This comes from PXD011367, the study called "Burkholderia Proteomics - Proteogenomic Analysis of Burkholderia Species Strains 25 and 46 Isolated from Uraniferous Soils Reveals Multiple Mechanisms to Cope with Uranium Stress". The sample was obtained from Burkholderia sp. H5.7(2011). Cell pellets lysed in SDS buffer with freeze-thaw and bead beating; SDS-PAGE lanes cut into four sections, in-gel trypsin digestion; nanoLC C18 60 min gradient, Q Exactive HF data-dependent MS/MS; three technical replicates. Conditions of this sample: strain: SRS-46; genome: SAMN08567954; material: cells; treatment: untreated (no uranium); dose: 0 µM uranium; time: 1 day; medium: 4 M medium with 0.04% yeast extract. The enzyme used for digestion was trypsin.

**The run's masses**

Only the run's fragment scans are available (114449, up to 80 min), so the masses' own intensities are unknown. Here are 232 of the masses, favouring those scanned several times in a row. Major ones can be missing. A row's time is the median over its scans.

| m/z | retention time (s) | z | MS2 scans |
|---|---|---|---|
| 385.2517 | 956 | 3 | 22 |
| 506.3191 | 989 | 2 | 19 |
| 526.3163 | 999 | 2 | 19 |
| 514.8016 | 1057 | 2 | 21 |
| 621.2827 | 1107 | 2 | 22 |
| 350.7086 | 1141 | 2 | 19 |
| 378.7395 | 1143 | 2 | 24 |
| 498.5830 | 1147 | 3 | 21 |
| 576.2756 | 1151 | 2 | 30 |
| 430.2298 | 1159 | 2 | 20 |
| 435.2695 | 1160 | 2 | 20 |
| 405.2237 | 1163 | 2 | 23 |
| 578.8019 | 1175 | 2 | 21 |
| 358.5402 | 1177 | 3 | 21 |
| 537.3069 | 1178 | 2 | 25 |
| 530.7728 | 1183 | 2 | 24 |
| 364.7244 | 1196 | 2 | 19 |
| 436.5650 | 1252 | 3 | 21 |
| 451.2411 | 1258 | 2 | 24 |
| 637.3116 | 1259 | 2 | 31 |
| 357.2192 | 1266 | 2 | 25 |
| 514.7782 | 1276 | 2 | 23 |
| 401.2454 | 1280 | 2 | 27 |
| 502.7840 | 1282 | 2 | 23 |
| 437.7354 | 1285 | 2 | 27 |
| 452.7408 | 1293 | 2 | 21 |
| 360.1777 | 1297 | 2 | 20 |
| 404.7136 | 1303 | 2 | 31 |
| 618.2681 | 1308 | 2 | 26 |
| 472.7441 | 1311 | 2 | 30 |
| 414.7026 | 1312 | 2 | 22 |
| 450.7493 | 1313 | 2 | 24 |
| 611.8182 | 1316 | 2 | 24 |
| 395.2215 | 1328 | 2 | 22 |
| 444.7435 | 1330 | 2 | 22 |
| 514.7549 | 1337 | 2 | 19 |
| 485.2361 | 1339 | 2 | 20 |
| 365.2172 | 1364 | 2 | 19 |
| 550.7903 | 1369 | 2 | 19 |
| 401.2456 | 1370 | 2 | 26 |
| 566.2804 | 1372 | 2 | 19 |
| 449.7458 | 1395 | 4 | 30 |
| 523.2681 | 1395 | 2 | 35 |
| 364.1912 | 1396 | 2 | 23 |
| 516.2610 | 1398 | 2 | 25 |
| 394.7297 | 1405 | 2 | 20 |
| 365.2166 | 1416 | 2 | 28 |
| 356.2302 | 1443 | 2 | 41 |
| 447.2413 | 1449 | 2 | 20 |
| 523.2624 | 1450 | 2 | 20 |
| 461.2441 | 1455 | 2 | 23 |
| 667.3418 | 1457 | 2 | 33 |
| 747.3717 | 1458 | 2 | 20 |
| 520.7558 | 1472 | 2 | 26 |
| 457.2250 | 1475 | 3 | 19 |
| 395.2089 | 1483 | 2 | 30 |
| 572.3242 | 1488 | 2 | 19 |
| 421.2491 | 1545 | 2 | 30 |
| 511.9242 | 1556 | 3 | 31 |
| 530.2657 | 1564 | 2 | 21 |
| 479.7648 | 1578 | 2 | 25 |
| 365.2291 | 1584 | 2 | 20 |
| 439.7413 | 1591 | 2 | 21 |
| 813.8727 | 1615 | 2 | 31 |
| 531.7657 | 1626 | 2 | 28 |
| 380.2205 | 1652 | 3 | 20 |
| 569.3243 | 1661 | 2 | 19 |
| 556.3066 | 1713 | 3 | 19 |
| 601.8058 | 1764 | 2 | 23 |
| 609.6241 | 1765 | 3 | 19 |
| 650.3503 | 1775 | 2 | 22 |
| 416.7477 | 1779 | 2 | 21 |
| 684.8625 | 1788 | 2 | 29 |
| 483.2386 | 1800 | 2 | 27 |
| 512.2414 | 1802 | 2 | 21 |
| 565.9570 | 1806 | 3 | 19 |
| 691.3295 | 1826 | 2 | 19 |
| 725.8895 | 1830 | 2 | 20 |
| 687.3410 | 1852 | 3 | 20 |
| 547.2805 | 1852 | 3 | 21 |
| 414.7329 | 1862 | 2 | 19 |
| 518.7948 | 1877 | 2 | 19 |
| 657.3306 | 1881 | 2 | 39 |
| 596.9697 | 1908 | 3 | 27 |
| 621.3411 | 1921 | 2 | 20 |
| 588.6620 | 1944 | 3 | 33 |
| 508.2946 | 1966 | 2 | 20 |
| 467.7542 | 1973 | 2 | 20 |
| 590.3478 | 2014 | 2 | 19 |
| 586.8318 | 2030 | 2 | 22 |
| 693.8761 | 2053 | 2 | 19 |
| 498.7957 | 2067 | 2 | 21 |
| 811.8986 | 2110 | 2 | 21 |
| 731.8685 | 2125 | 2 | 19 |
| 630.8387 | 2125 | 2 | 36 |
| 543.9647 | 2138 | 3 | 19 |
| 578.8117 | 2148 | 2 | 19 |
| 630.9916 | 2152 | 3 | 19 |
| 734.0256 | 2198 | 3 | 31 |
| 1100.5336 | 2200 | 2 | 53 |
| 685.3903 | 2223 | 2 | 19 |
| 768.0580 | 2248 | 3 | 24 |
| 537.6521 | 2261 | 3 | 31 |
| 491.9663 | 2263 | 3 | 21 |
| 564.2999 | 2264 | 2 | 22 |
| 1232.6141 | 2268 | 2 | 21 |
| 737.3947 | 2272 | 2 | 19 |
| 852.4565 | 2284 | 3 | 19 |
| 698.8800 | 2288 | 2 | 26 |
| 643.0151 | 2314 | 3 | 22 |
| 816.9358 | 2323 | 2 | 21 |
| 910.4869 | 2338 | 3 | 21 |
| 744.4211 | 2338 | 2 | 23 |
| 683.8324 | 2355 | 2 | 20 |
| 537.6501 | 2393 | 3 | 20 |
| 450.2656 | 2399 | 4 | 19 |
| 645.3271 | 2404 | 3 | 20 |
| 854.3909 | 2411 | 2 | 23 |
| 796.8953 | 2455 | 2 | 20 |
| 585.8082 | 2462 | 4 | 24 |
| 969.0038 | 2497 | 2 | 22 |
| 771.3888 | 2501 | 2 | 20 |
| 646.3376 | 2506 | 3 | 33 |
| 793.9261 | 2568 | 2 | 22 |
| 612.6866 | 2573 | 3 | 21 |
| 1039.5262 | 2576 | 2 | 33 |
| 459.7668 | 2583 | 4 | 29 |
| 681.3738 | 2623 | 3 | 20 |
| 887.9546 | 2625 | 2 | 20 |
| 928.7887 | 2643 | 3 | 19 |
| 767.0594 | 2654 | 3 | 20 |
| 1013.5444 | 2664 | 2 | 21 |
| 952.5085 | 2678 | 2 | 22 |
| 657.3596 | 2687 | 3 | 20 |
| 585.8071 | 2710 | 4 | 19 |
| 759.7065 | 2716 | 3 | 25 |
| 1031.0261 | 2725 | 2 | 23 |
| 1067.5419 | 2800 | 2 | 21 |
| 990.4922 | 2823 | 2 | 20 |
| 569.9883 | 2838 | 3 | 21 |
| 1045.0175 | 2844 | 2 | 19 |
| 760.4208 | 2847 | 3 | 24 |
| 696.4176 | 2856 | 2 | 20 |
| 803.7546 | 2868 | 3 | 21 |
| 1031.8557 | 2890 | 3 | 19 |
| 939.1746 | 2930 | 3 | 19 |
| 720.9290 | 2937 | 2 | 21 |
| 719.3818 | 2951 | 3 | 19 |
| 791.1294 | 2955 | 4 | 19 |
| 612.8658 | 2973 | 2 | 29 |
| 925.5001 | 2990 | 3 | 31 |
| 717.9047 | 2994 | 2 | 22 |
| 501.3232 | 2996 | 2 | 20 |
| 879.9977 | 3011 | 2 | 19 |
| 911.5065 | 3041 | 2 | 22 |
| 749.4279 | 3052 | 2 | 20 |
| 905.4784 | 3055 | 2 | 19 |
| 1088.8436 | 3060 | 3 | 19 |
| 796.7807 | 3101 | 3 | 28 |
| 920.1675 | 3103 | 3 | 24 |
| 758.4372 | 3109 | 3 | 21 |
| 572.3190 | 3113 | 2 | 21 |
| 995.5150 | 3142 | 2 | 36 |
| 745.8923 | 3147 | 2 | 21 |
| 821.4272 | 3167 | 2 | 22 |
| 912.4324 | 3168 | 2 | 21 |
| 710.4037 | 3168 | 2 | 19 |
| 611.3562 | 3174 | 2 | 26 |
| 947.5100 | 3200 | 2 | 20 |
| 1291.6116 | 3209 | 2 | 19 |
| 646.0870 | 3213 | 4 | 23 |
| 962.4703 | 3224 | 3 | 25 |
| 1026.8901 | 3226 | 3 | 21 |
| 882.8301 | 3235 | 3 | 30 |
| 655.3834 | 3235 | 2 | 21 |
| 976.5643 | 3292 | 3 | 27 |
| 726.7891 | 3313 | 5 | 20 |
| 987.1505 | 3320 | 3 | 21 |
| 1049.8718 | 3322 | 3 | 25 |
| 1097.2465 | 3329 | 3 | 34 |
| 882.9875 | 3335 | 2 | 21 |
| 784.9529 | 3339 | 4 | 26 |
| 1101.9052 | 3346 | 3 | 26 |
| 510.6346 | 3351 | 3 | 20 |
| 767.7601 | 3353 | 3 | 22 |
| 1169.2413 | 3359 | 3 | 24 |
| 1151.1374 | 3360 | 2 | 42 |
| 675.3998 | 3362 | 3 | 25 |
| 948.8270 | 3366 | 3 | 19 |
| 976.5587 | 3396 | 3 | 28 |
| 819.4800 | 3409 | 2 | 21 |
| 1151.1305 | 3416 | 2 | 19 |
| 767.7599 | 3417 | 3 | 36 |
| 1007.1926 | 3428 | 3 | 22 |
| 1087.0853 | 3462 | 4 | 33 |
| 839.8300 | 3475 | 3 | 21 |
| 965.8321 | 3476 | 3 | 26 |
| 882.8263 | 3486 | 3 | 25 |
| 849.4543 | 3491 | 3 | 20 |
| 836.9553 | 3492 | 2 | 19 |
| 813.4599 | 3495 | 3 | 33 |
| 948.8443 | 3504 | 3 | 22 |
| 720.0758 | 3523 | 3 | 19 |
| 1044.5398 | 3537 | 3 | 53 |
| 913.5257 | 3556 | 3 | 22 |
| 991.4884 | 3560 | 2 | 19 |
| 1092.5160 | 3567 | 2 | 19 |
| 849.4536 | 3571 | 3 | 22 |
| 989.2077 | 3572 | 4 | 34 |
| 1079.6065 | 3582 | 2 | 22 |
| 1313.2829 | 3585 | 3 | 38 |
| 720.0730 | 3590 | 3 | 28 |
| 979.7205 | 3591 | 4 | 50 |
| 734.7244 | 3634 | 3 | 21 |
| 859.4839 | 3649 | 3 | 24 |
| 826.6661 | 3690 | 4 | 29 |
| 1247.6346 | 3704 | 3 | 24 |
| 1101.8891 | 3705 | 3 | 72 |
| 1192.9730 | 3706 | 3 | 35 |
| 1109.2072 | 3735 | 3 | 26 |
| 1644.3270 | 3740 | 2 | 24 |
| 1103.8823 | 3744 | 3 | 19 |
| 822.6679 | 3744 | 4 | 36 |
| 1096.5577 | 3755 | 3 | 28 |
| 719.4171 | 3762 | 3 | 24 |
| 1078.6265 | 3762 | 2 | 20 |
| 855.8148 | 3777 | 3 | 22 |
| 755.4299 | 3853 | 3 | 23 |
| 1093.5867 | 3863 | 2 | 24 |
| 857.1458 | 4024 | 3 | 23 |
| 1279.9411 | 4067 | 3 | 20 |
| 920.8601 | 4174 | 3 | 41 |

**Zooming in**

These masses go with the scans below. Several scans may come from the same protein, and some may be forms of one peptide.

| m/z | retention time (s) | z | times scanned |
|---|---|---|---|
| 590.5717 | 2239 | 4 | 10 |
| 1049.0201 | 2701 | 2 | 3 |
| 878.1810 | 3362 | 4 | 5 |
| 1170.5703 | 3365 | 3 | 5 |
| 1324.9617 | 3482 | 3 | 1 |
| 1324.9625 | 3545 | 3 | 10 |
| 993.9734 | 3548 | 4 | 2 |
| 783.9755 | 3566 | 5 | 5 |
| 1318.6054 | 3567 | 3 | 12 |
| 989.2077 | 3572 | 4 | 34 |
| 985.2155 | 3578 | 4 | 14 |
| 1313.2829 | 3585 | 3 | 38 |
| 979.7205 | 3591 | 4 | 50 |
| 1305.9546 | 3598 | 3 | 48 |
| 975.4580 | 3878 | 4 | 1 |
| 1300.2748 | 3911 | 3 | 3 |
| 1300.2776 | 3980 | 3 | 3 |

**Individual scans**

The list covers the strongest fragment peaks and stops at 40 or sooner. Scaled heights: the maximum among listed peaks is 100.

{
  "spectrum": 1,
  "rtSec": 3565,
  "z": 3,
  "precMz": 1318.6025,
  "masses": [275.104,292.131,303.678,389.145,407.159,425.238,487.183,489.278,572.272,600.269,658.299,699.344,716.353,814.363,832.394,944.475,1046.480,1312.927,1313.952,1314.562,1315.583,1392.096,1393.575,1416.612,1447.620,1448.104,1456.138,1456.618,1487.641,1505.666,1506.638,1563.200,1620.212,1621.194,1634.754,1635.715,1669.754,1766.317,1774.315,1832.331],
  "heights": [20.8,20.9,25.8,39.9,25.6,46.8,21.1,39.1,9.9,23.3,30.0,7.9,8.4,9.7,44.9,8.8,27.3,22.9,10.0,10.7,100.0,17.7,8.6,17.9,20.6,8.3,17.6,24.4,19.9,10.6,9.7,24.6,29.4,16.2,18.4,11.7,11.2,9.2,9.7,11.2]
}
Fragment ions: 1315.583 is y12 | 425.238 is internal DPIV | 832.394 is y7 | 389.145 is b3-H2O | 489.278 is y4 | 658.299 is y12++ | 1046.480 is y9 | 407.159 is b3 | 600.269 is b5-NH3 | 1312.927 is p-NH3+++ | 487.183 is b4-NH3 | 292.131 is b2 | 275.104 is b2-NH3 | 1447.620 is y27-NH3++ | 1634.754 is y15 | 1416.612 is y13 | 1392.096 is y26++ | 1456.138 is y27++ | 1635.715 is b15-NH3 | 1505.666 is y28++ | 1774.315 is y33++ | 814.363 is b7-NH3 | 944.475 is b8 | 716.353 is b6 | 699.344 is b6-NH3
Sequence: QYDPIVDLVQGVTADNYFGSVFATPGDVDNNDNSLR and a calcium ion in place of two protons (+37.947 Da), position not fixed by the fragments 0.40
Protein: Porin (JAO13_04185, A0A8I1AM16, Burkholderia cepacia), if the peptide is right

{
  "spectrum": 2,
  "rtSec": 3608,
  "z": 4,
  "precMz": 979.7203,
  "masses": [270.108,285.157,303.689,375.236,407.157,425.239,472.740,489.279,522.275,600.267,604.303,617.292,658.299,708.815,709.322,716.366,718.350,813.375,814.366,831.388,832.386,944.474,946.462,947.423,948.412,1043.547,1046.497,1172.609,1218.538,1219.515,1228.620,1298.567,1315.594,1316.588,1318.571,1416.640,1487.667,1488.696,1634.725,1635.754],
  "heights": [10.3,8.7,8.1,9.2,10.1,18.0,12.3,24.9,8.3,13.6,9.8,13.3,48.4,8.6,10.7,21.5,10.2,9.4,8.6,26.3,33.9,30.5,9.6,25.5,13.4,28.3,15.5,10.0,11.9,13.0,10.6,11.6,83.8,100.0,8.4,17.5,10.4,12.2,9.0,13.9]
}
Fragment ions: 1316.588 is y12 isotope | 1315.594 is y12 | 658.299 is y12++ | 832.386 is y7 | 944.474 is b8 | 1043.547 is b9 | 831.388 is b7 | 947.423 is y8 | 489.279 is y4 | 716.366 is b6 | 425.239 is internal DPIV | 1416.640 is y13 | 1046.497 is y9 | 600.267 is b5-NH3 | 617.292 is b5 | 1218.538 is y11 | 1298.567 is y12-NH3 | 709.322 is y13++ isotope | 1228.620 is b11 | 1487.667 is y14 | 270.108 is internal PGD | 718.350 is y6 | 407.157 is b3 | 604.303 is y5 | 813.375 is b7-H2O | 375.236 is y3 | 1634.725 is y15 | 285.157 is internal VQG | 708.815 is y13++ | 814.366 is b7-NH3
Sequence: QYDPIVDLVQGVTADNYFGSVFATPGDVDNNDNSLR 0.99
Protein: Porin (JAO13_04185, A0A8I1AM16, Burkholderia cepacia)

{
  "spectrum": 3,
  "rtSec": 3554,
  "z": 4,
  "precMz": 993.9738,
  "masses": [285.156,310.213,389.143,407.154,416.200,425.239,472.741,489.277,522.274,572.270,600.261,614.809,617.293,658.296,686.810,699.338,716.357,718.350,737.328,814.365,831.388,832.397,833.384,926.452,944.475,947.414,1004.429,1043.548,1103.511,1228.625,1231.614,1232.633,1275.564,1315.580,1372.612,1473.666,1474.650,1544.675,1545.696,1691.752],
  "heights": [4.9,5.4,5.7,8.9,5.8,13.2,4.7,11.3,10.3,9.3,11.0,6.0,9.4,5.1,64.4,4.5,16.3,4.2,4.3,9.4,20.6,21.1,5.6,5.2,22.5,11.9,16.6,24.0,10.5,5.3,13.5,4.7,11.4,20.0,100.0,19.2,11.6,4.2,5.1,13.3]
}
Fragment ions: 1372.612 is y12 | 686.810 is y12++ | 1043.548 is b9 | 944.475 is b8 | 832.397 is y7 | 831.388 is b7 | 1473.666 is y13 | 1004.429 is y8 | 716.357 is b6 | 1691.752 is y15 | 425.239 is internal DPIV | 1275.564 is y11 | 489.277 is y4 | 600.261 is b5-NH3 | 1103.511 is y9 | 814.365 is b7-NH3 | 617.293 is b5 | 407.154 is b3 | 389.143 is b3-H2O | 310.213 is internal PIV | 1228.625 is b11 | 926.452 is b8-H2O | 285.156 is internal VQG | 699.338 is b6-NH3 | 737.328 is y13++ | 1544.675 is y14 | 718.350 is y6
Sequence: QYDPIVDLVQGVTADNYFGSVFATPGDVD[Carbamidomethyl]NNDNSLR 0.40
Protein: Porin (JAO13_04185, A0A8I1AM16, Burkholderia cepacia), if the peptide is right

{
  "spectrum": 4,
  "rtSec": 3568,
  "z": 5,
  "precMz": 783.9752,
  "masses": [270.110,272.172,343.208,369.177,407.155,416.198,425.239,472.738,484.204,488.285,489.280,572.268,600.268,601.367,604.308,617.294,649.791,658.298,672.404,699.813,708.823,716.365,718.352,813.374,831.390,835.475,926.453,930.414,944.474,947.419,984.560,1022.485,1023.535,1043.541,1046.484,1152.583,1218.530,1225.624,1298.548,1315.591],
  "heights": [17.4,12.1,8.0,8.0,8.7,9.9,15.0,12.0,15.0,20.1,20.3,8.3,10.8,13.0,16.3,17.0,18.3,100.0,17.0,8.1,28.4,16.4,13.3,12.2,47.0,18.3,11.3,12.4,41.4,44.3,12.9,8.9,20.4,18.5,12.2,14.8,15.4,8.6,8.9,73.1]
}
Same neutral mass as scan 2, in a different charge state. Recurring here: scan 2's y5, y6, y8, y9, y11, y12, y12++ and y13++.
Fragment ions: 658.298 is y12++ | 1315.591 is y12 | 831.390 is b7 | 947.419 is y8 | 944.474 is b8 | 708.823 is y13++ | 489.280 is y4 | 1043.541 is b9 | 649.791 is y12-NH3++ | 270.110 is internal PGD | 617.294 is b5 | 716.365 is b6 | 604.308 is y5 | 1218.530 is y11 | 425.239 is internal DPIV | 484.204 is internal PGDVD | 718.352 is y6 | 813.374 is b7-H2O | 1046.484 is y9 | 926.453 is b8-H2O | 600.268 is b5-NH3 | 1298.548 is y12-NH3 | 407.155 is b3 | 699.813 is y13-H2O++ | 369.177 is internal PGDV
Sequence: QYDPIVDLVQGVTADNYFGSVFATPGDVDNNDNSLR 0.90
Protein: Porin (JAO13_04185, A0A8I1AM16, Burkholderia cepacia)

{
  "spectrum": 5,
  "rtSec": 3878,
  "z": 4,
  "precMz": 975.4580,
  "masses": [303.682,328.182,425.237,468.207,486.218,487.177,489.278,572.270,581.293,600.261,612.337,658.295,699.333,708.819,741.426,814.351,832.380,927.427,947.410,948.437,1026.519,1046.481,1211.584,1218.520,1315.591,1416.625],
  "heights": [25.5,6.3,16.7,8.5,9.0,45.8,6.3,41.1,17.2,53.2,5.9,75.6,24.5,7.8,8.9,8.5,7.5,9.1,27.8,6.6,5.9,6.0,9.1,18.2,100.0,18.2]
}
Compared with scan 4, this peptide measures about 17.04 Da lighter. The peaks in common include scan 4's y4, y8, y9, y11, y12, y12++ and y13++. Moved by the same mass: scan 4's b5 to 600.261, b6 to 699.333, b7 to 814.351, b8 to 927.427, b9 to 1026.519.
Fragment ions: 1315.591 is y12 | 658.295 is y12++ | 600.261 is b5 | 487.177 is b4 | 572.270 is a5 | 947.410 is y8 | 699.333 is b6 | 1218.520 is y11 | 1416.625 is y13 | 425.237 is internal DPIV | 927.427 is b8 | 1211.584 is b11 | 814.351 is b7 | 708.819 is y13++ | 832.380 is y7 | 489.278 is y4 | 328.182 is internal IVD | 1046.481 is y9 | 1026.519 is b9
Sequence: [Gln->pyro-Glu]-QYDPIVDLVQGVTADNYFGSVFATPGDVDNNDNSLR 0.90
Protein: Porin (JAO13_04185, A0A8I1AM16, Burkholderia cepacia)

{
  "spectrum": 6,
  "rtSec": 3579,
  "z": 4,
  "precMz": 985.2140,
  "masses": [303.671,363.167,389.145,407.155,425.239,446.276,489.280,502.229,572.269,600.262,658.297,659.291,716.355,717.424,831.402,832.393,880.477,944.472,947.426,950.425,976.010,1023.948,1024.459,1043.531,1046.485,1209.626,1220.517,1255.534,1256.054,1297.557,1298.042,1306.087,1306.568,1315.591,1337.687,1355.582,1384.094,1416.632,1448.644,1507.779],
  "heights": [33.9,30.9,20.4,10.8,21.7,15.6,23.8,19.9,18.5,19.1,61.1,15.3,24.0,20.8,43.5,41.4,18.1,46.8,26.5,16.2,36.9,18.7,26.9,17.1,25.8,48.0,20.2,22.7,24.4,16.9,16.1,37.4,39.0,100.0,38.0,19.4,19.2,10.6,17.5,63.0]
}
Fragment ions: -
Sequence: unknown

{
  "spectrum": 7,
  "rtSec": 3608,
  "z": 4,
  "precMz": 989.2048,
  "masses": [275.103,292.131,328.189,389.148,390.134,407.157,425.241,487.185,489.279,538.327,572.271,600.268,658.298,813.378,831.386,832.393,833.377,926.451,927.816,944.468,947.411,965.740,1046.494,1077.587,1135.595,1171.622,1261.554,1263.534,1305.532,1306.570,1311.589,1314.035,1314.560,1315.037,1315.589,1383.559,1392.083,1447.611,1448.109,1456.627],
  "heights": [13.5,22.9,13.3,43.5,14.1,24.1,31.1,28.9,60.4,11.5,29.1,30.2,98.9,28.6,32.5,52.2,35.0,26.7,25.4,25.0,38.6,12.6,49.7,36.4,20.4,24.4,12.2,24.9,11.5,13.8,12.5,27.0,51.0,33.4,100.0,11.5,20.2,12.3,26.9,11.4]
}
Fragment ions: 1315.589 is y12 | 658.298 is y12++ | 489.279 is y4 | 832.393 is y7 | 1046.494 is y9 | 389.148 is b3-H2O | 947.411 is y8 | 831.386 is b7 | 425.241 is internal DPIV | 600.268 is b5-NH3 | 487.185 is b4-NH3 | 813.378 is b7-H2O | 1314.035 is y24++ | 1448.109 is y27-NH3++ isotope | 926.451 is b8-H2O | 944.468 is b8 | 1263.534 is y23++ | 1171.622 is b10 | 407.157 is b3 | 292.131 is b2 | 1392.083 is y26++ | 390.134 is b3-NH3 | 275.103 is b2-NH3 | 328.189 is internal IVD | 1447.611 is y27-NH3++ | 1305.532 is y24-NH3++ | 538.327 is internal PIVDL
Sequence: QYDPIVDLVQGVTADNYFGSVFATPGDVDNNDNSLR and a potassium ion in place of a proton (+37.956 Da), position not fixed by the fragments 0.40
Protein: Porin (JAO13_04185, A0A8I1AM16, Burkholderia cepacia), if the peptide is right

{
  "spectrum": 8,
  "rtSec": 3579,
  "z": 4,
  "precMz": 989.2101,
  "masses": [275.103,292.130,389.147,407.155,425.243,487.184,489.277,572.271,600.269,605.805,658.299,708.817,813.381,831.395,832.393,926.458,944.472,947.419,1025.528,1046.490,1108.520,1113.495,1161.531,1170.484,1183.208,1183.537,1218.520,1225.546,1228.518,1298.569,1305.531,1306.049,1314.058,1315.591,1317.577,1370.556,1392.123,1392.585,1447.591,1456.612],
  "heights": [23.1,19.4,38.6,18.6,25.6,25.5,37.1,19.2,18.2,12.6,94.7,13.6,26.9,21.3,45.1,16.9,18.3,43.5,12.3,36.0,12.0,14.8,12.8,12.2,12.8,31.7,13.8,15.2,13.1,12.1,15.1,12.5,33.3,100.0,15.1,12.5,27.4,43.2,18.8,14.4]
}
Fragment ions: -
Sequence: not identified

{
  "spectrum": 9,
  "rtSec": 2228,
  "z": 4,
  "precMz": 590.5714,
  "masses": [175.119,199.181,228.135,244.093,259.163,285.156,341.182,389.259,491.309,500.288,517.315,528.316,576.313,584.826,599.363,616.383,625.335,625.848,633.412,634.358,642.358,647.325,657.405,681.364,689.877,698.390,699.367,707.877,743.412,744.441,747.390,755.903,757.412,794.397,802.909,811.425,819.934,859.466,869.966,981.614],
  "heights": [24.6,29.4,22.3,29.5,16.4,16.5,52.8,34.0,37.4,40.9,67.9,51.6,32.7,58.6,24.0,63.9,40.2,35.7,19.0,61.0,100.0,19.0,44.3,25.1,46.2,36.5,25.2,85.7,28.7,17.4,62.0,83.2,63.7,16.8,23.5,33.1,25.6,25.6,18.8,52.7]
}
Fragment ions: -
Sequence: not identified

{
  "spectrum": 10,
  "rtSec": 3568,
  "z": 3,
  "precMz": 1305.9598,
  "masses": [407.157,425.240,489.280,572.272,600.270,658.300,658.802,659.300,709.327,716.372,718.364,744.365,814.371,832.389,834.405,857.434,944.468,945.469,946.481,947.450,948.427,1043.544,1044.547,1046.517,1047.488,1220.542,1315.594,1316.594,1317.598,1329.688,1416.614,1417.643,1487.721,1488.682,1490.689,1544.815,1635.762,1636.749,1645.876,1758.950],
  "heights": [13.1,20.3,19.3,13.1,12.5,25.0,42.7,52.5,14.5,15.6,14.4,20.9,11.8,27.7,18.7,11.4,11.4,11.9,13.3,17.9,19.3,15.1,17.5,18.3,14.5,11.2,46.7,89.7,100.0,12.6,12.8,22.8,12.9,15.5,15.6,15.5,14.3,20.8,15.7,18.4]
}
The same neutral mass as scan 2, in a different charge state. The peaks in common include scan 2's b3, b6, b8, b9, y4, y7, y12 and y12++.
Fragment ions: 1315.594 is y12 | 832.389 is y7 | 658.300 is y12++ | 425.240 is internal DPIV | 489.280 is y4 | 1044.547 is b9 isotope | 716.372 is b6 | 1043.544 is b9 | 407.157 is b3 | 600.270 is b5-NH3 | 945.469 is b8 isotope | 814.371 is b7-NH3 | 944.468 is b8
Sequence: QYDPIVDLVQGVTADNYFGSVFATPGDVDNNDNSLR 0.60
Protein: Porin (JAO13_04185, A0A8I1AM16, Burkholderia cepacia), if the peptide is right

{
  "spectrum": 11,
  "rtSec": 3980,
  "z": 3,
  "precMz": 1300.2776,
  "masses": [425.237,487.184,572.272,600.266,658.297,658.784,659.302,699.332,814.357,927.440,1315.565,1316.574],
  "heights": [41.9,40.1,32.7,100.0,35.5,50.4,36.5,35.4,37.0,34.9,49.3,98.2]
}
Same neutral mass as scan 5, in a different charge state, but 2 min later. Shared peaks include that scan's b4, b5, b6, b7, b8, y12 and y12++.
Fragment ions: 600.266 is b5 | 1315.565 is y12 | 425.237 is internal DPIV | 487.184 is b4 | 814.357 is b7 | 658.297 is y12++ | 699.332 is b6 | 927.440 is b8 | 572.272 is a5
Sequence: [Gln->pyro-Glu]-QYDPIVDLVQGVTADNYFGSVFATPGDVDNNDNSLR 0.60
Protein: Porin (JAO13_04185, A0A8I1AM16, Burkholderia cepacia), if the peptide is right

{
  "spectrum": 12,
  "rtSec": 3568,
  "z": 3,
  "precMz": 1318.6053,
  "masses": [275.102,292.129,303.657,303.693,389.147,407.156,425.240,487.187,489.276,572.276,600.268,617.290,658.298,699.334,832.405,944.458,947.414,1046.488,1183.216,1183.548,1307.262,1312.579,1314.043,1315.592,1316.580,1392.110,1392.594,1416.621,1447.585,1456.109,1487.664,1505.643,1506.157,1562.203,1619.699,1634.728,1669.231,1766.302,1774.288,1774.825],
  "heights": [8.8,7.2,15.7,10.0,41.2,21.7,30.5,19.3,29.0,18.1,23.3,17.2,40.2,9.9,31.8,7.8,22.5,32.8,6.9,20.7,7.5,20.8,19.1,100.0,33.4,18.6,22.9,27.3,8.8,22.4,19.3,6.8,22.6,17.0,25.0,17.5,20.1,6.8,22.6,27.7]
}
Fragment ions: 1315.592 is y12 | 389.147 is b3-H2O | 658.298 is y12++ | 1046.488 is y9 | 832.405 is y7 | 425.240 is internal DPIV | 489.276 is y4 | 1416.621 is y13 | 1619.699 is y30++ | 600.268 is b5-NH3 | 1506.157 is y28++ isotope | 1774.288 is y33++ | 947.414 is y8 | 1456.109 is y27++ | 407.156 is b3 | 1312.579 is p-H2O+++ | 1183.548 is y33+++ isotope | 1669.231 is y31++ | 487.187 is b4-NH3 | 1487.664 is y14 | 1314.043 is y24++ | 1392.110 is y26++ | 1634.728 is y15 | 617.290 is b5 | 1562.203 is y29++ | 699.334 is b6-NH3 | 275.102 is b2-NH3 | 944.458 is b8 | 292.129 is b2 | 1183.216 is y33+++ | 1505.643 is y28++
Sequence: QYDPIVDLVQGVTADNYFGSVFATPGDVDNNDNSLR + a potassium ion in place of a proton (+37.956 Da) (site open) 0.40
Protein: Porin (JAO13_04185, A0A8I1AM16, Burkholderia cepacia), if the peptide is right

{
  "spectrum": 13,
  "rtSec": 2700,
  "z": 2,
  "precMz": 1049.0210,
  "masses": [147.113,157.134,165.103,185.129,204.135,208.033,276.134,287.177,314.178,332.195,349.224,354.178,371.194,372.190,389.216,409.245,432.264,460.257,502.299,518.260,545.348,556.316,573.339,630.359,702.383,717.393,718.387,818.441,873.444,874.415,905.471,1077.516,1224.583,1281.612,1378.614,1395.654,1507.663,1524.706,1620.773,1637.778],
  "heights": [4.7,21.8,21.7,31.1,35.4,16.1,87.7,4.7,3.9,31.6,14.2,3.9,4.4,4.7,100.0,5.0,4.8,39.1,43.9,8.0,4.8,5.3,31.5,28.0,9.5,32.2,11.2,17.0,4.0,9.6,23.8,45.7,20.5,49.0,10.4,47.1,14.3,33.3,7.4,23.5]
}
Fragment ions: 389.216 is y4 | 276.134 is internal FQ | 1281.612 is y13 | 1395.654 is y14 | 1077.516 is y11 | 502.299 is y5 | 460.257 is b4 | 204.135 is y2 | 1524.706 is b14 | 717.393 is y8 | 332.195 is b3 | 573.339 is b5 | 185.129 is b2 | 630.359 is y7 | 905.471 is y10 | 1637.778 is y16 | 157.134 is a2 | 1224.583 is y12 | 818.441 is y9 | 1507.663 is b14-NH3 | 1378.614 is y14-NH3 | 874.415 is y17-H2O++ | 702.383 is b6 | 518.260 is internal FQLE | 556.316 is b5-NH3 | 432.264 is a4 | 545.348 is a5 | 147.113 is y1 | 372.190 is y4-NH3 | 371.194 is internal QLE | 873.444 is b8
Sequence: AIFQLENGFD[Carbamidomethyl]STSGALGQGK 0.75
Protein: Porin (JAO13_04185, A0A8I1AM16, Burkholderia cepacia), if the peptide is right

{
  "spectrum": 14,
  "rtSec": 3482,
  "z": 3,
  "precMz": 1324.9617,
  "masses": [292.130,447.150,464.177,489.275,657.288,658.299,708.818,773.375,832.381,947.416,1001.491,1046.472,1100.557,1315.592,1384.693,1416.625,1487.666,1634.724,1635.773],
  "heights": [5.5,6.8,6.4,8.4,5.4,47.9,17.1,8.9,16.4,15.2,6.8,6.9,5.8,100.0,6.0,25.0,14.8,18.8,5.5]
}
Fragment ions: 1315.592 is y12 | 658.299 is y12++ | 1416.625 is y13 | 1634.724 is y15 | 708.818 is y13++ | 832.381 is y7 | 947.416 is y8 | 1487.666 is y14 | 773.375 is b6 | 489.275 is y4 | 1046.472 is y9 | 447.150 is b3-NH3 | 1001.491 is b8 | 464.177 is b3 | 1384.693 is b12 | 1100.557 is b9 | 292.130 is b2 | 657.288 is b5-NH3
Sequence: QYD[Carbamidomethyl]PIVDLVQGVTADNYFGSVFATPGDVDNNDNSLR 0.25; or [Carbamidomethyl]-QYDPIVDLVQGVTADNYFGSVFATPGDVDNNDNSLR 0.10
Same sequence; the site is what is uncertain.
Protein: Porin (JAO13_04185, A0A8I1AM16, Burkholderia cepacia), if the peptide is right

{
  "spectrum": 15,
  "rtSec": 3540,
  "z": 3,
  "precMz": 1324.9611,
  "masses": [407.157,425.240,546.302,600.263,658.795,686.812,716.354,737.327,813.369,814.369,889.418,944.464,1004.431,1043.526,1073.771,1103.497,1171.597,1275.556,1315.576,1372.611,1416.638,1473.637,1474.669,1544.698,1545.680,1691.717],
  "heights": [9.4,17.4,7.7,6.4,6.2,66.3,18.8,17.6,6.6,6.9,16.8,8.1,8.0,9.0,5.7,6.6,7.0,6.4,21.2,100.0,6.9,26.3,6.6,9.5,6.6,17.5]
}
Fragment ions: 1372.611 is y12 | 686.812 is y12++ | 1473.637 is y13 | 716.354 is b6 | 737.327 is y13++ | 425.240 is internal DPIV | 889.418 is y7 | 1544.698 is y14 | 407.157 is b3 | 1043.526 is b9 | 944.464 is b8 | 1004.431 is y8 | 1171.597 is b10 | 814.369 is b7-NH3 | 1103.497 is y9 | 813.369 is b7-H2O | 600.263 is b5-NH3 | 1275.556 is y11
Sequence: QYDPIVDLVQGVTADNYFGSVFATPGDVDNND[Carbamidomethyl]NSLR 0.30
Protein: Porin (JAO13_04185, A0A8I1AM16, Burkholderia cepacia), if the peptide is right

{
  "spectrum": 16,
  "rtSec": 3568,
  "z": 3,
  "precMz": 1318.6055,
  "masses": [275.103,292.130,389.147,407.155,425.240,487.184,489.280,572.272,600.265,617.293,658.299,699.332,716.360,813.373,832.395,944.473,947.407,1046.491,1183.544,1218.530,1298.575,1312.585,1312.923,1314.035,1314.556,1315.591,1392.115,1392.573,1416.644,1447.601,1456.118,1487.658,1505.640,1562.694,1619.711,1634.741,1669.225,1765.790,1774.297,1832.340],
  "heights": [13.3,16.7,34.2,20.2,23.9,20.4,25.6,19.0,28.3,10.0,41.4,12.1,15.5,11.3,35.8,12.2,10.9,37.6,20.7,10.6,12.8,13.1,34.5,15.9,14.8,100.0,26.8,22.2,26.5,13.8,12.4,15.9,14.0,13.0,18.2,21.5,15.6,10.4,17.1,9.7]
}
Fragment ions: 1315.591 is y12 | 658.299 is y12++ | 1046.491 is y9 | 832.395 is y7 | 1312.923 is p-NH3+++ | 389.147 is b3-H2O | 600.265 is b5-NH3 | 1392.115 is y26++ | 1416.644 is y13 | 489.280 is y4 | 425.240 is internal DPIV | 1634.741 is y15 | 487.184 is b4-NH3 | 407.155 is b3 | 1619.711 is y30++ | 1774.297 is y33++ | 292.130 is b2 | 1487.658 is y14 | 1314.035 is y24++ | 1669.225 is y31++ | 716.360 is b6 | 1505.640 is y28++ | 1447.601 is y27-NH3++ | 275.103 is b2-NH3 | 1312.585 is p-H2O+++ | 1298.575 is y12-NH3 | 1456.118 is y27++ | 944.473 is b8 | 699.332 is b6-NH3 | 813.373 is b7-H2O | 947.407 is y8 | 1218.530 is y11 | 1765.790 is y33-NH3++ | 617.293 is b5
Sequence: QYDPIVDLVQGVTADNYFGSVFATPGDVDNNDNSLR plus a potassium ion in place of a proton (+37.956 Da), site not determined 0.40
Protein: Porin (JAO13_04185, A0A8I1AM16, Burkholderia cepacia), if the peptide is right

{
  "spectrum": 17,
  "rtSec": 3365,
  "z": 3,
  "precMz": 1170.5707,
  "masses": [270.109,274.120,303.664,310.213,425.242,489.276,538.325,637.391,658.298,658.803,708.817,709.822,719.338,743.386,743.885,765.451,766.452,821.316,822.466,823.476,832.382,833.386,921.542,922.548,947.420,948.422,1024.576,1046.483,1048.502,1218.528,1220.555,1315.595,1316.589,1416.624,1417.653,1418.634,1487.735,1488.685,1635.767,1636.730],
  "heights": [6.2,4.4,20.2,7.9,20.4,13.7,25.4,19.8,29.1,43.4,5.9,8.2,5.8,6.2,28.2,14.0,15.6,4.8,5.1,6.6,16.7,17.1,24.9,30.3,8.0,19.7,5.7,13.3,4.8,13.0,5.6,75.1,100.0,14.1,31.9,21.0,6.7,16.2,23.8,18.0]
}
Against scan 4, this peptide measures about 406.15 Da lighter. The peaks in common include that scan's y4, y8, y9, y11, y12, y12++ and y13++. Shifted by that mass: that scan's b6 to 310.213 (b3 here), b7 to 425.242 (b4 here), b8 to 538.325 (b5 here), b9 to 637.391 (b6 here).
Fragment ions: 1316.589 is y12 isotope | 1315.595 is y12 | 658.803 is y12++ isotope | 658.298 is y12++ | 538.325 is b5 | 921.542 is b9 | 425.242 is b4 | 637.391 is b6 | 833.386 is y7 isotope | 832.382 is y7 | 1416.624 is y13 | 765.451 is b7 | 489.276 is y4 | 1046.483 is y9 | 1218.528 is y11 | 947.420 is y8 | 310.213 is b3 | 270.109 is internal PGD | 708.817 is y13++ | 822.466 is b8
Sequence: PIVDLVQGVTADNYFGSVFATPGDVDNNDNSLR 0.90
Protein: Porin (JAO13_04185, A0A8I1AM16, Burkholderia cepacia)

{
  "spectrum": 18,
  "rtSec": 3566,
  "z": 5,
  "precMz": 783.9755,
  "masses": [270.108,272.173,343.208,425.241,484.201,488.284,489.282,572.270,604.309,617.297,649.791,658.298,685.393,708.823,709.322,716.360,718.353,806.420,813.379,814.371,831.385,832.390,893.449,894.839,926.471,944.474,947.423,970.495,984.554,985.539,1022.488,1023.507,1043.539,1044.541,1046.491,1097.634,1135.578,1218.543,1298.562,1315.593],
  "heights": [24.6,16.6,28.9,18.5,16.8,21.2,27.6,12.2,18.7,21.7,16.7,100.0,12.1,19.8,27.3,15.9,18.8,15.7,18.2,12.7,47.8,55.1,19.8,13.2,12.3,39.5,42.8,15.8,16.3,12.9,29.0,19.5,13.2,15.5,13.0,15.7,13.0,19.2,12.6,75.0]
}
Same precursor as scan 4 and at about the same time. Shared peaks include scan 4's y5, y6, y8, y9, y11, y12, y12++ and y13++.
Fragment ions: 658.298 is y12++ | 1315.593 is y12 | 832.390 is y7 | 831.385 is b7 | 947.423 is y8 | 944.474 is b8 | 489.282 is y4 | 709.322 is y13++ isotope | 270.108 is internal PGD | 617.297 is b5 | 708.823 is y13++ | 1218.543 is y11 | 718.353 is y6 | 604.309 is y5 | 425.241 is internal DPIV | 813.379 is b7-H2O | 649.791 is y12-NH3++ | 716.360 is b6 | 1044.541 is b9 isotope | 1043.539 is b9 | 1046.491 is y9 | 814.371 is b7-NH3 | 1298.562 is y12-NH3 | 926.471 is b8-H2O
Sequence: QYDPIVDLVQGVTADNYFGSVFATPGDVDNNDNSLR 0.90
Protein: Porin (JAO13_04185, A0A8I1AM16, Burkholderia cepacia)

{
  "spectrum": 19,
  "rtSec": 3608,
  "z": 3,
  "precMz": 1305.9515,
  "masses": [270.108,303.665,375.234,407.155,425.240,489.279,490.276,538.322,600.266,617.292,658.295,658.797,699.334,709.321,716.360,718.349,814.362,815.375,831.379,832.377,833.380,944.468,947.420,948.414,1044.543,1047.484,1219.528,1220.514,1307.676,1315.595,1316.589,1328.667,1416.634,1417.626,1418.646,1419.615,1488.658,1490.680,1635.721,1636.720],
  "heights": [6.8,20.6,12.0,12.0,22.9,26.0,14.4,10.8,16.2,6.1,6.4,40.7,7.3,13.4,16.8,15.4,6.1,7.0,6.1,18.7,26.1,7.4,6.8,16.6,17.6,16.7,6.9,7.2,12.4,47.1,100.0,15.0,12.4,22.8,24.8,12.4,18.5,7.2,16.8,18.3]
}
Same neutral mass as scan 4, in a different charge state. The peaks in common include scan 4's b6, b7, b8, y4, y6, y8, y12 and y12++.
Fragment ions: 1315.595 is y12 | 489.279 is y4 | 425.240 is internal DPIV | 832.377 is y7 | 716.360 is b6 | 600.266 is b5-NH3 | 718.349 is y6 | 1416.634 is y13 | 407.155 is b3 | 375.234 is y3 | 538.322 is internal PIVDL | 944.468 is b8 | 699.334 is b6-NH3 | 815.375 is y7-NH3 | 270.108 is internal PGD | 947.420 is y8 | 658.295 is y12++ | 831.379 is b7 | 617.292 is b5 | 814.362 is b7-NH3
Sequence: QYDPIVDLVQGVTADNYFGSVFATPGDVDNNDNSLR 0.90
Protein: Porin (JAO13_04185, A0A8I1AM16, Burkholderia cepacia)

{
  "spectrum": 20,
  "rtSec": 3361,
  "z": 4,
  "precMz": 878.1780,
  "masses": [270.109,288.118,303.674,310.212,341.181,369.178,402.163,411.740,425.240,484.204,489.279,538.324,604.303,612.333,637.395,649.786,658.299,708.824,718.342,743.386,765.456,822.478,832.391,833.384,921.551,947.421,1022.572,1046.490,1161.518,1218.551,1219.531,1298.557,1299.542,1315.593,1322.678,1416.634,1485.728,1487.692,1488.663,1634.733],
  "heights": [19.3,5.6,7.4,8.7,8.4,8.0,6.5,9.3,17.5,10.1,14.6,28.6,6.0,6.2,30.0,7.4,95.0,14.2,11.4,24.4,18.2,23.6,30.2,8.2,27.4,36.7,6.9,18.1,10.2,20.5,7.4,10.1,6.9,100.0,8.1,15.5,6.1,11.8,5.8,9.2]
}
Same neutral mass as scan 17, in a different charge state and at about the same time. The peaks in common include that scan's y7, y8, y9, y11, y12, y12++, y13 and y13++.
Fragment ions: 1315.593 is y12 | 658.299 is y12++ | 947.421 is y8 | 832.391 is y7 | 637.395 is b6 | 538.324 is b5 | 921.551 is b9 | 822.478 is b8 | 1218.551 is y11 | 270.109 is internal PGD | 765.456 is b7 | 1046.490 is y9 | 425.240 is b4 | 1416.634 is y13 | 489.279 is y4 | 708.824 is y13++ | 1487.692 is y14 | 718.342 is y6 | 1161.518 is y10 | 1298.557 is y12-NH3 | 484.204 is internal PGDVD | 1634.733 is y15 | 310.212 is b3 | 1322.678 is b13 | 369.178 is internal PGDV | 649.786 is y12-NH3++ | 1022.572 is b10 | 402.163 is internal TADN | 604.303 is y5 | 288.118 is internal TAD
Sequence: PIVDLVQGVTADNYFGSVFATPGDVDNNDNSLR 0.99
Protein: Porin (JAO13_04185, A0A8I1AM16, Burkholderia cepacia)

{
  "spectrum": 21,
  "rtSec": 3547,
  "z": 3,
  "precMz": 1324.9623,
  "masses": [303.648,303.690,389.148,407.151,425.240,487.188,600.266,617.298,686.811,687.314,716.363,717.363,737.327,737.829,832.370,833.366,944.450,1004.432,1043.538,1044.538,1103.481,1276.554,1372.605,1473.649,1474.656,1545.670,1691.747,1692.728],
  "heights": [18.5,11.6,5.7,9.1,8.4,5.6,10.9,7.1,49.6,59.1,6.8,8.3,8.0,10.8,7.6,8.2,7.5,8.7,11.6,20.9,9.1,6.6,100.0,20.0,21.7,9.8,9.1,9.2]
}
Fragment ions: 1372.605 is y12 | 687.314 is y12++ isotope | 686.811 is y12++ | 1474.656 is y13 isotope | 1473.649 is y13 | 1043.538 is b9 | 600.266 is b5-NH3 | 737.829 is y13++ isotope | 407.151 is b3 | 1691.747 is y15 | 1004.432 is y8 | 425.240 is internal DPIV | 737.327 is y13++ | 617.298 is b5 | 716.363 is b6 | 389.148 is b3-H2O | 487.188 is b4-NH3
Sequence: QYDPIVDLVQGVTADNYFGSVFATPGDVD[Carbamidomethyl]NNDNSLR 0.20; or QYDPIVDLVQGVTADNYFGSVFATPGDVDNND[Carbamidomethyl]NSLR 0.20
Same sequence; the site is what is uncertain.
Protein: Porin (JAO13_04185, A0A8I1AM16, Burkholderia cepacia), if the peptide is right

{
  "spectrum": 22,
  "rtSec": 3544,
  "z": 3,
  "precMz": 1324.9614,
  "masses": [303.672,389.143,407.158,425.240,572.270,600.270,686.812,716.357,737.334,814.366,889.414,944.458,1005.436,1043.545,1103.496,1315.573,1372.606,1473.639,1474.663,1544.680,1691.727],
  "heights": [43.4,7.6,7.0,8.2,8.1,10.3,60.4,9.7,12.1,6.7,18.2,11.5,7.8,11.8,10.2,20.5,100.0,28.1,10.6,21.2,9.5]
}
Fragment ions: 1372.606 is y12 | 686.812 is y12++ | 1473.639 is y13 | 1544.680 is y14 | 889.414 is y7 | 737.334 is y13++ | 1043.545 is b9 | 944.458 is b8 | 600.270 is b5-NH3 | 1103.496 is y9 | 716.357 is b6 | 425.240 is internal DPIV | 389.143 is b3-H2O | 407.158 is b3 | 814.366 is b7-NH3
Sequence: QYDPIVDLVQGVTADNYFGSVFATPGDVDNND[Carbamidomethyl]NSLR 0.35
Protein: Porin (JAO13_04185, A0A8I1AM16, Burkholderia cepacia), if the peptide is right

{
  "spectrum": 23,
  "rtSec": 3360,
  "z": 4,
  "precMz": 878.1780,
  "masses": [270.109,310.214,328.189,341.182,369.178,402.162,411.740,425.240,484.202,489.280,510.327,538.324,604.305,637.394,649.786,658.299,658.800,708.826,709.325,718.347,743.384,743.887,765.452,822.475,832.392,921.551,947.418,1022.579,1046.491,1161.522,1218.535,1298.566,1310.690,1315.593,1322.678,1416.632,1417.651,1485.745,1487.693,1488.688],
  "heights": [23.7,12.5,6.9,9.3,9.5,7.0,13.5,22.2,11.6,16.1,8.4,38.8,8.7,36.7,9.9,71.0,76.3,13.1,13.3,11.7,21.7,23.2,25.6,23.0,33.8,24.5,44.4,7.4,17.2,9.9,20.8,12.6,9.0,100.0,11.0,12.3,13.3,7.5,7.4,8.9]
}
The same precursor as scan 20 and at about the same time. The peaks in common include scan 20's y9, y10, y11, y12, y12++, y13, y13++ and y14.
Fragment ions: 1315.593 is y12 | 658.800 is y12++ isotope | 658.299 is y12++ | 947.418 is y8 | 538.324 is b5 | 637.394 is b6 | 832.392 is y7 | 765.452 is b7 | 921.551 is b9 | 270.109 is internal PGD | 822.475 is b8 | 425.240 is b4 | 1218.535 is y11 | 1046.491 is y9 | 489.280 is y4 | 709.325 is y13++ isotope | 708.826 is y13++ | 1298.566 is y12-NH3 | 310.214 is b3 | 1416.632 is y13 | 718.347 is y6 | 484.202 is internal PGDVD | 1322.678 is b13 | 649.786 is y12-NH3++ | 1161.522 is y10 | 369.178 is internal PGDV | 1488.688 is y14 isotope | 604.305 is y5 | 510.327 is a5 | 1485.745 is b14 | 1487.693 is y14 | 1022.579 is b10 | 402.162 is internal TADN | 328.189 is internal IVD
Sequence: PIVDLVQGVTADNYFGSVFATPGDVDNNDNSLR 0.99
Protein: Porin (JAO13_04185, A0A8I1AM16, Burkholderia cepacia)

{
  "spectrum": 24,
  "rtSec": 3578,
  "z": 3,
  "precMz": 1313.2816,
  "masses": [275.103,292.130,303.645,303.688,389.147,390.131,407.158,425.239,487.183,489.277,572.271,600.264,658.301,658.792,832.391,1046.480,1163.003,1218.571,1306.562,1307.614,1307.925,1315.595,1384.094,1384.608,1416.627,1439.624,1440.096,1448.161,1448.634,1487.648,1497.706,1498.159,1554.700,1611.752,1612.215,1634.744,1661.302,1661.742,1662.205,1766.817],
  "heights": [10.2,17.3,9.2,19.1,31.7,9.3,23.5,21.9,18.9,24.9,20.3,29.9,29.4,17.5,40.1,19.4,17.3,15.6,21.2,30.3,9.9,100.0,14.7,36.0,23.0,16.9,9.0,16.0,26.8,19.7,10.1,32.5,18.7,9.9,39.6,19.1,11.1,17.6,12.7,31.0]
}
Fragment ions: 1315.595 is y12 | 832.391 is y7 | 1384.608 is y26++ isotope | 389.147 is b3-H2O | 1307.614 is p-NH3+++ | 600.264 is b5-NH3 | 658.301 is y12++ | 489.277 is y4 | 407.158 is b3 | 1416.627 is y13 | 425.239 is internal DPIV | 1487.648 is y14 | 1046.480 is y9 | 1634.744 is y15 | 487.183 is b4-NH3 | 292.130 is b2 | 1439.624 is y27-NH3++ | 1448.161 is y27++ | 1384.094 is y26++ | 275.103 is b2-NH3 | 1497.706 is y28++ | 1611.752 is y30++ | 390.131 is b3-NH3
Sequence: QYDPIVDLVQGVTADNYFGSVFATPGDVDNNDNSLR with a sodium ion in place of a proton (+21.982 Da); the site is not settled 0.40
Protein: Porin (JAO13_04185, A0A8I1AM16, Burkholderia cepacia), if the peptide is right

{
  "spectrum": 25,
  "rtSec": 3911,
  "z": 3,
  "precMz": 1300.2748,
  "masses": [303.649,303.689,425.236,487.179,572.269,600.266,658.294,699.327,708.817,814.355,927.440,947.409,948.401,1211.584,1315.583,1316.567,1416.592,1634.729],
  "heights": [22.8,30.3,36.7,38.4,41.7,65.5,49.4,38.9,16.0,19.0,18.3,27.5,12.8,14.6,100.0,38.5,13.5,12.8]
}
Same neutral mass as scan 5, at another charge. Shared peaks include that scan's b6, b7, b8, b11, y8, y12, y12++ and y13++.
Fragment ions: 1315.583 is y12 | 600.266 is b5 | 658.294 is y12++ | 572.269 is a5 | 699.327 is b6 | 487.179 is b4 | 425.236 is internal DPIV | 947.409 is y8 | 814.355 is b7 | 927.440 is b8 | 708.817 is y13++ | 1211.584 is b11 | 1634.729 is y15
Sequence: [Gln->pyro-Glu]-QYDPIVDLVQGVTADNYFGSVFATPGDVDNNDNSLR 0.90
Protein: Porin (JAO13_04185, A0A8I1AM16, Burkholderia cepacia)

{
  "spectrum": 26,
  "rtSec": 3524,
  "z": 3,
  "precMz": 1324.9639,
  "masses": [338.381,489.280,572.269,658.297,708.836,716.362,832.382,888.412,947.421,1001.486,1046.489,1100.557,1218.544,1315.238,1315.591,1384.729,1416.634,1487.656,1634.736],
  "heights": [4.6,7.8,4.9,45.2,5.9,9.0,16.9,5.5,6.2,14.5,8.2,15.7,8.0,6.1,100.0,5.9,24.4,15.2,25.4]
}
Fragment ions: 1315.591 is y12 | 658.297 is y12++ | 1634.736 is y15 | 1416.634 is y13 | 832.382 is y7 | 1100.557 is b9 | 1487.656 is y14 | 1001.486 is b8 | 716.362 is b6 | 1046.489 is y9 | 1218.544 is y11 | 489.280 is y4 | 947.421 is y8 | 1384.729 is b12 | 888.412 is b7
Sequence: QYDPIVD[Carbamidomethyl]LVQGVTADNYFGSVFATPGDVDNNDNSLR 0.25; or [Carbamidomethyl]-QYDPIVDLVQGVTADNYFGSVFATPGDVDNNDNSLR 0.10
Same sequence; the site is what is uncertain.
Protein: Porin (JAO13_04185, A0A8I1AM16, Burkholderia cepacia), if the peptide is right

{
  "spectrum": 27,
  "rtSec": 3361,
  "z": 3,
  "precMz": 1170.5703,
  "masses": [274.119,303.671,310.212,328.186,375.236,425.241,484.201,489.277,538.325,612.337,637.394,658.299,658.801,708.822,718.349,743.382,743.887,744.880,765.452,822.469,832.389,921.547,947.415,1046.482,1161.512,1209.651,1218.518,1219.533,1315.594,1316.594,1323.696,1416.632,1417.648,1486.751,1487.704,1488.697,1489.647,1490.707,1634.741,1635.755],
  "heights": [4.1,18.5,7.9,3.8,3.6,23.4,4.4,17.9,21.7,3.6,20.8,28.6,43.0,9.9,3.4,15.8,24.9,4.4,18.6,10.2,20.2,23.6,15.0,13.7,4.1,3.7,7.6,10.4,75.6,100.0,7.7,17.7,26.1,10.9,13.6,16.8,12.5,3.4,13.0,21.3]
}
The same precursor as scan 17 and at about the same time. Shared peaks include scan 17's y7, y8, y9, y11, y12, y12++, y13 and y13++.
Fragment ions: 1316.594 is y12 isotope | 1315.594 is y12 | 658.801 is y12++ isotope | 658.299 is y12++ | 1417.648 is y13 isotope | 921.547 is b9 | 425.241 is b4 | 538.325 is b5 | 1635.755 is y15 isotope | 637.394 is b6 | 832.389 is y7 | 765.452 is b7 | 489.277 is y4 | 1416.632 is y13 | 947.415 is y8 | 1046.482 is y9 | 1634.741 is y15 | 822.469 is b8 | 708.822 is y13++ | 310.212 is b3 | 1218.518 is y11 | 484.201 is internal PGDVD | 1161.512 is y10 | 328.186 is internal IVD | 375.236 is y3 | 718.349 is y6
Sequence: PIVDLVQGVTADNYFGSVFATPGDVDNNDNSLR 0.99
Protein: Porin (JAO13_04185, A0A8I1AM16, Burkholderia cepacia)

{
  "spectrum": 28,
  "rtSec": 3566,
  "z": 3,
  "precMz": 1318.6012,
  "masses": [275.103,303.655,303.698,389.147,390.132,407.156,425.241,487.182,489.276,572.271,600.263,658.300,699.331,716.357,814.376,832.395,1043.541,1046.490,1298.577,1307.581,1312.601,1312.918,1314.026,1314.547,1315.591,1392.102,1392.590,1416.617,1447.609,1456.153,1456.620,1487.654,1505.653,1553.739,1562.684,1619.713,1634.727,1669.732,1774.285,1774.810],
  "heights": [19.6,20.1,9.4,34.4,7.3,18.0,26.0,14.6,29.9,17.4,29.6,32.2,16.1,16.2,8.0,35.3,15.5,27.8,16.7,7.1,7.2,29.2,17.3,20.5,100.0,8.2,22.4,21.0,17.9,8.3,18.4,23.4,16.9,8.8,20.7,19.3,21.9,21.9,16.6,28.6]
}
Fragment ions: 1315.591 is y12 | 832.395 is y7 | 389.147 is b3-H2O | 658.300 is y12++ | 489.276 is y4 | 600.263 is b5-NH3 | 1312.918 is p-NH3+++ | 1046.490 is y9 | 425.241 is internal DPIV | 1487.654 is y14 | 1634.727 is y15 | 1416.617 is y13 | 275.103 is b2-NH3 | 1619.713 is y30++ | 407.156 is b3 | 1447.609 is y27-NH3++ | 1314.026 is y24++ | 1505.653 is y28++ | 1298.577 is y12-NH3 | 1774.285 is y33++ | 716.357 is b6 | 699.331 is b6-NH3 | 1043.541 is b9 | 487.182 is b4-NH3 | 1456.153 is y27++ | 1392.102 is y26++ | 814.376 is b7-NH3 | 390.132 is b3-NH3 | 1312.601 is p-H2O+++
Sequence: QYDPIVDLVQGVTADNYFGSVFATPGDVDNNDNSLR, carrying a calcium ion in place of two protons (+37.947 Da) at an undetermined site 0.40
Protein: Porin (JAO13_04185, A0A8I1AM16, Burkholderia cepacia), if the peptide is right

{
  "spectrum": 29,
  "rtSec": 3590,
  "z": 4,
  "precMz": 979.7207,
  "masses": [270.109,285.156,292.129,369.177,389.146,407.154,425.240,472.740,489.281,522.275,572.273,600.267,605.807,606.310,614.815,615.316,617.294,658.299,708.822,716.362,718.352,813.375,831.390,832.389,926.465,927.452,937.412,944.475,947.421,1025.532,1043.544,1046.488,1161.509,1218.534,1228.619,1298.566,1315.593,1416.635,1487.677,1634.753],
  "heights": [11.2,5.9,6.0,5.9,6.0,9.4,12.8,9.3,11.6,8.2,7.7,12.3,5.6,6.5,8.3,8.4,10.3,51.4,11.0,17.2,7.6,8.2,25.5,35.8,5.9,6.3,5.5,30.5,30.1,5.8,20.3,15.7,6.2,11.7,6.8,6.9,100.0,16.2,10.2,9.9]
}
Same precursor as scan 2 and at about the same time. The peaks in common include that scan's y9, y11, y12, y12++, y13, y13++, y14 and y15.
Fragment ions: 1315.593 is y12 | 658.299 is y12++ | 832.389 is y7 | 944.475 is b8 | 947.421 is y8 | 831.390 is b7 | 1043.544 is b9 | 716.362 is b6 | 1416.635 is y13 | 1046.488 is y9 | 425.240 is internal DPIV | 600.267 is b5-NH3 | 1218.534 is y11 | 489.281 is y4 | 270.109 is internal PGD | 708.822 is y13++ | 617.294 is b5 | 1487.677 is y14 | 1634.753 is y15 | 407.154 is b3 | 813.375 is b7-H2O | 718.352 is y6 | 1298.566 is y12-NH3 | 1228.619 is b11 | 927.452 is b8-NH3 | 1161.509 is y10 | 292.129 is b2 | 389.146 is b3-H2O | 926.465 is b8-H2O | 285.156 is internal VQG | 369.177 is internal PGDV | 1025.532 is b9-H2O
Sequence: QYDPIVDLVQGVTADNYFGSVFATPGDVDNNDNSLR 0.99
Protein: Porin (JAO13_04185, A0A8I1AM16, Burkholderia cepacia)

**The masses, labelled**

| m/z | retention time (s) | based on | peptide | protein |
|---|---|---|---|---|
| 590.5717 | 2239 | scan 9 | unlabelled | - |
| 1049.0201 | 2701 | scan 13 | AIFQLENGFD[Carbamidomethyl]STSGALGQGK (uncertain) | Porin (A0A8I1AM16), if the peptide is right |
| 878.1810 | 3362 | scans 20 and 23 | PIVDLVQGVTADNYFGSVFATPGDVDNNDNSLR | Porin (A0A8I1AM16) |
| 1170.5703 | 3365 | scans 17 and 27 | PIVDLVQGVTADNYFGSVFATPGDVDNNDNSLR | Porin (A0A8I1AM16) |
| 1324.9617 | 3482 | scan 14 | QYD[Carbamidomethyl]PIVDLVQGVTADNYFGSVFATPGDVDNNDNSLR (only a guess) | Porin (A0A8I1AM16), if the peptide is right |
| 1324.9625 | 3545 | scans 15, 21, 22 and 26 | QYDPIVDLVQGVTADNYFGSVFATPGDVDNND[Carbamidomethyl]NSLR (only a guess) | Porin (A0A8I1AM16), if the peptide is right |
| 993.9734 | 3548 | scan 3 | QYDPIVDLVQGVTADNYFGSVFATPGDVD[Carbamidomethyl]NNDNSLR (only a guess) | Porin (A0A8I1AM16), if the peptide is right |
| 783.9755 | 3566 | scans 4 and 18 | QYDPIVDLVQGVTADNYFGSVFATPGDVDNNDNSLR | Porin (A0A8I1AM16) |
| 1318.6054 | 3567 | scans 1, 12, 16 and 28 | QYDPIVDLVQGVTADNYFGSVFATPGDVDNNDNSLR + a potassium ion in place of a proton (+37.956 Da) (site open) (only a guess) | Porin (A0A8I1AM16), if the peptide is right |
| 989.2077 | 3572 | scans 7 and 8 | QYDPIVDLVQGVTADNYFGSVFATPGDVDNNDNSLR with a potassium ion in place of a proton (+37.956 Da); the site is not settled (only a guess) | Porin (A0A8I1AM16), if the peptide is right |
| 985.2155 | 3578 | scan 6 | unlabelled | - |
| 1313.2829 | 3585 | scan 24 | QYDPIVDLVQGVTADNYFGSVFATPGDVDNNDNSLR + a sodium ion in place of a proton (+21.982 Da) (site open) (only a guess) | Porin (A0A8I1AM16), if the peptide is right |
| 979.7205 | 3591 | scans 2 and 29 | QYDPIVDLVQGVTADNYFGSVFATPGDVDNNDNSLR | Porin (A0A8I1AM16) |
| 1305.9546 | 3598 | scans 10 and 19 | QYDPIVDLVQGVTADNYFGSVFATPGDVDNNDNSLR | Porin (A0A8I1AM16) |
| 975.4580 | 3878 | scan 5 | [Gln->pyro-Glu]-QYDPIVDLVQGVTADNYFGSVFATPGDVDNNDNSLR | Porin (A0A8I1AM16) |
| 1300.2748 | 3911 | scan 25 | [Gln->pyro-Glu]-QYDPIVDLVQGVTADNYFGSVFATPGDVDNNDNSLR | Porin (A0A8I1AM16) |
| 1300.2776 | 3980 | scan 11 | [Gln->pyro-Glu]-QYDPIVDLVQGVTADNYFGSVFATPGDVDNNDNSLR (uncertain) | Porin (A0A8I1AM16), if the peptide is right |

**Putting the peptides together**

- Scans 2, 4, 5, 17, 18, 19, 20, 23, 25, 27 and 29: 2 peptides of Porin (JAO13_04185, A0A8I1AM16, Burkholderia cepacia). These scans cover residues 119-154 of its 385 residues. Scans 1, 3, 7, 10, 11, 12, 13, 14, 15, 16, 21, 22, 24, 26 and 28 may belong here too.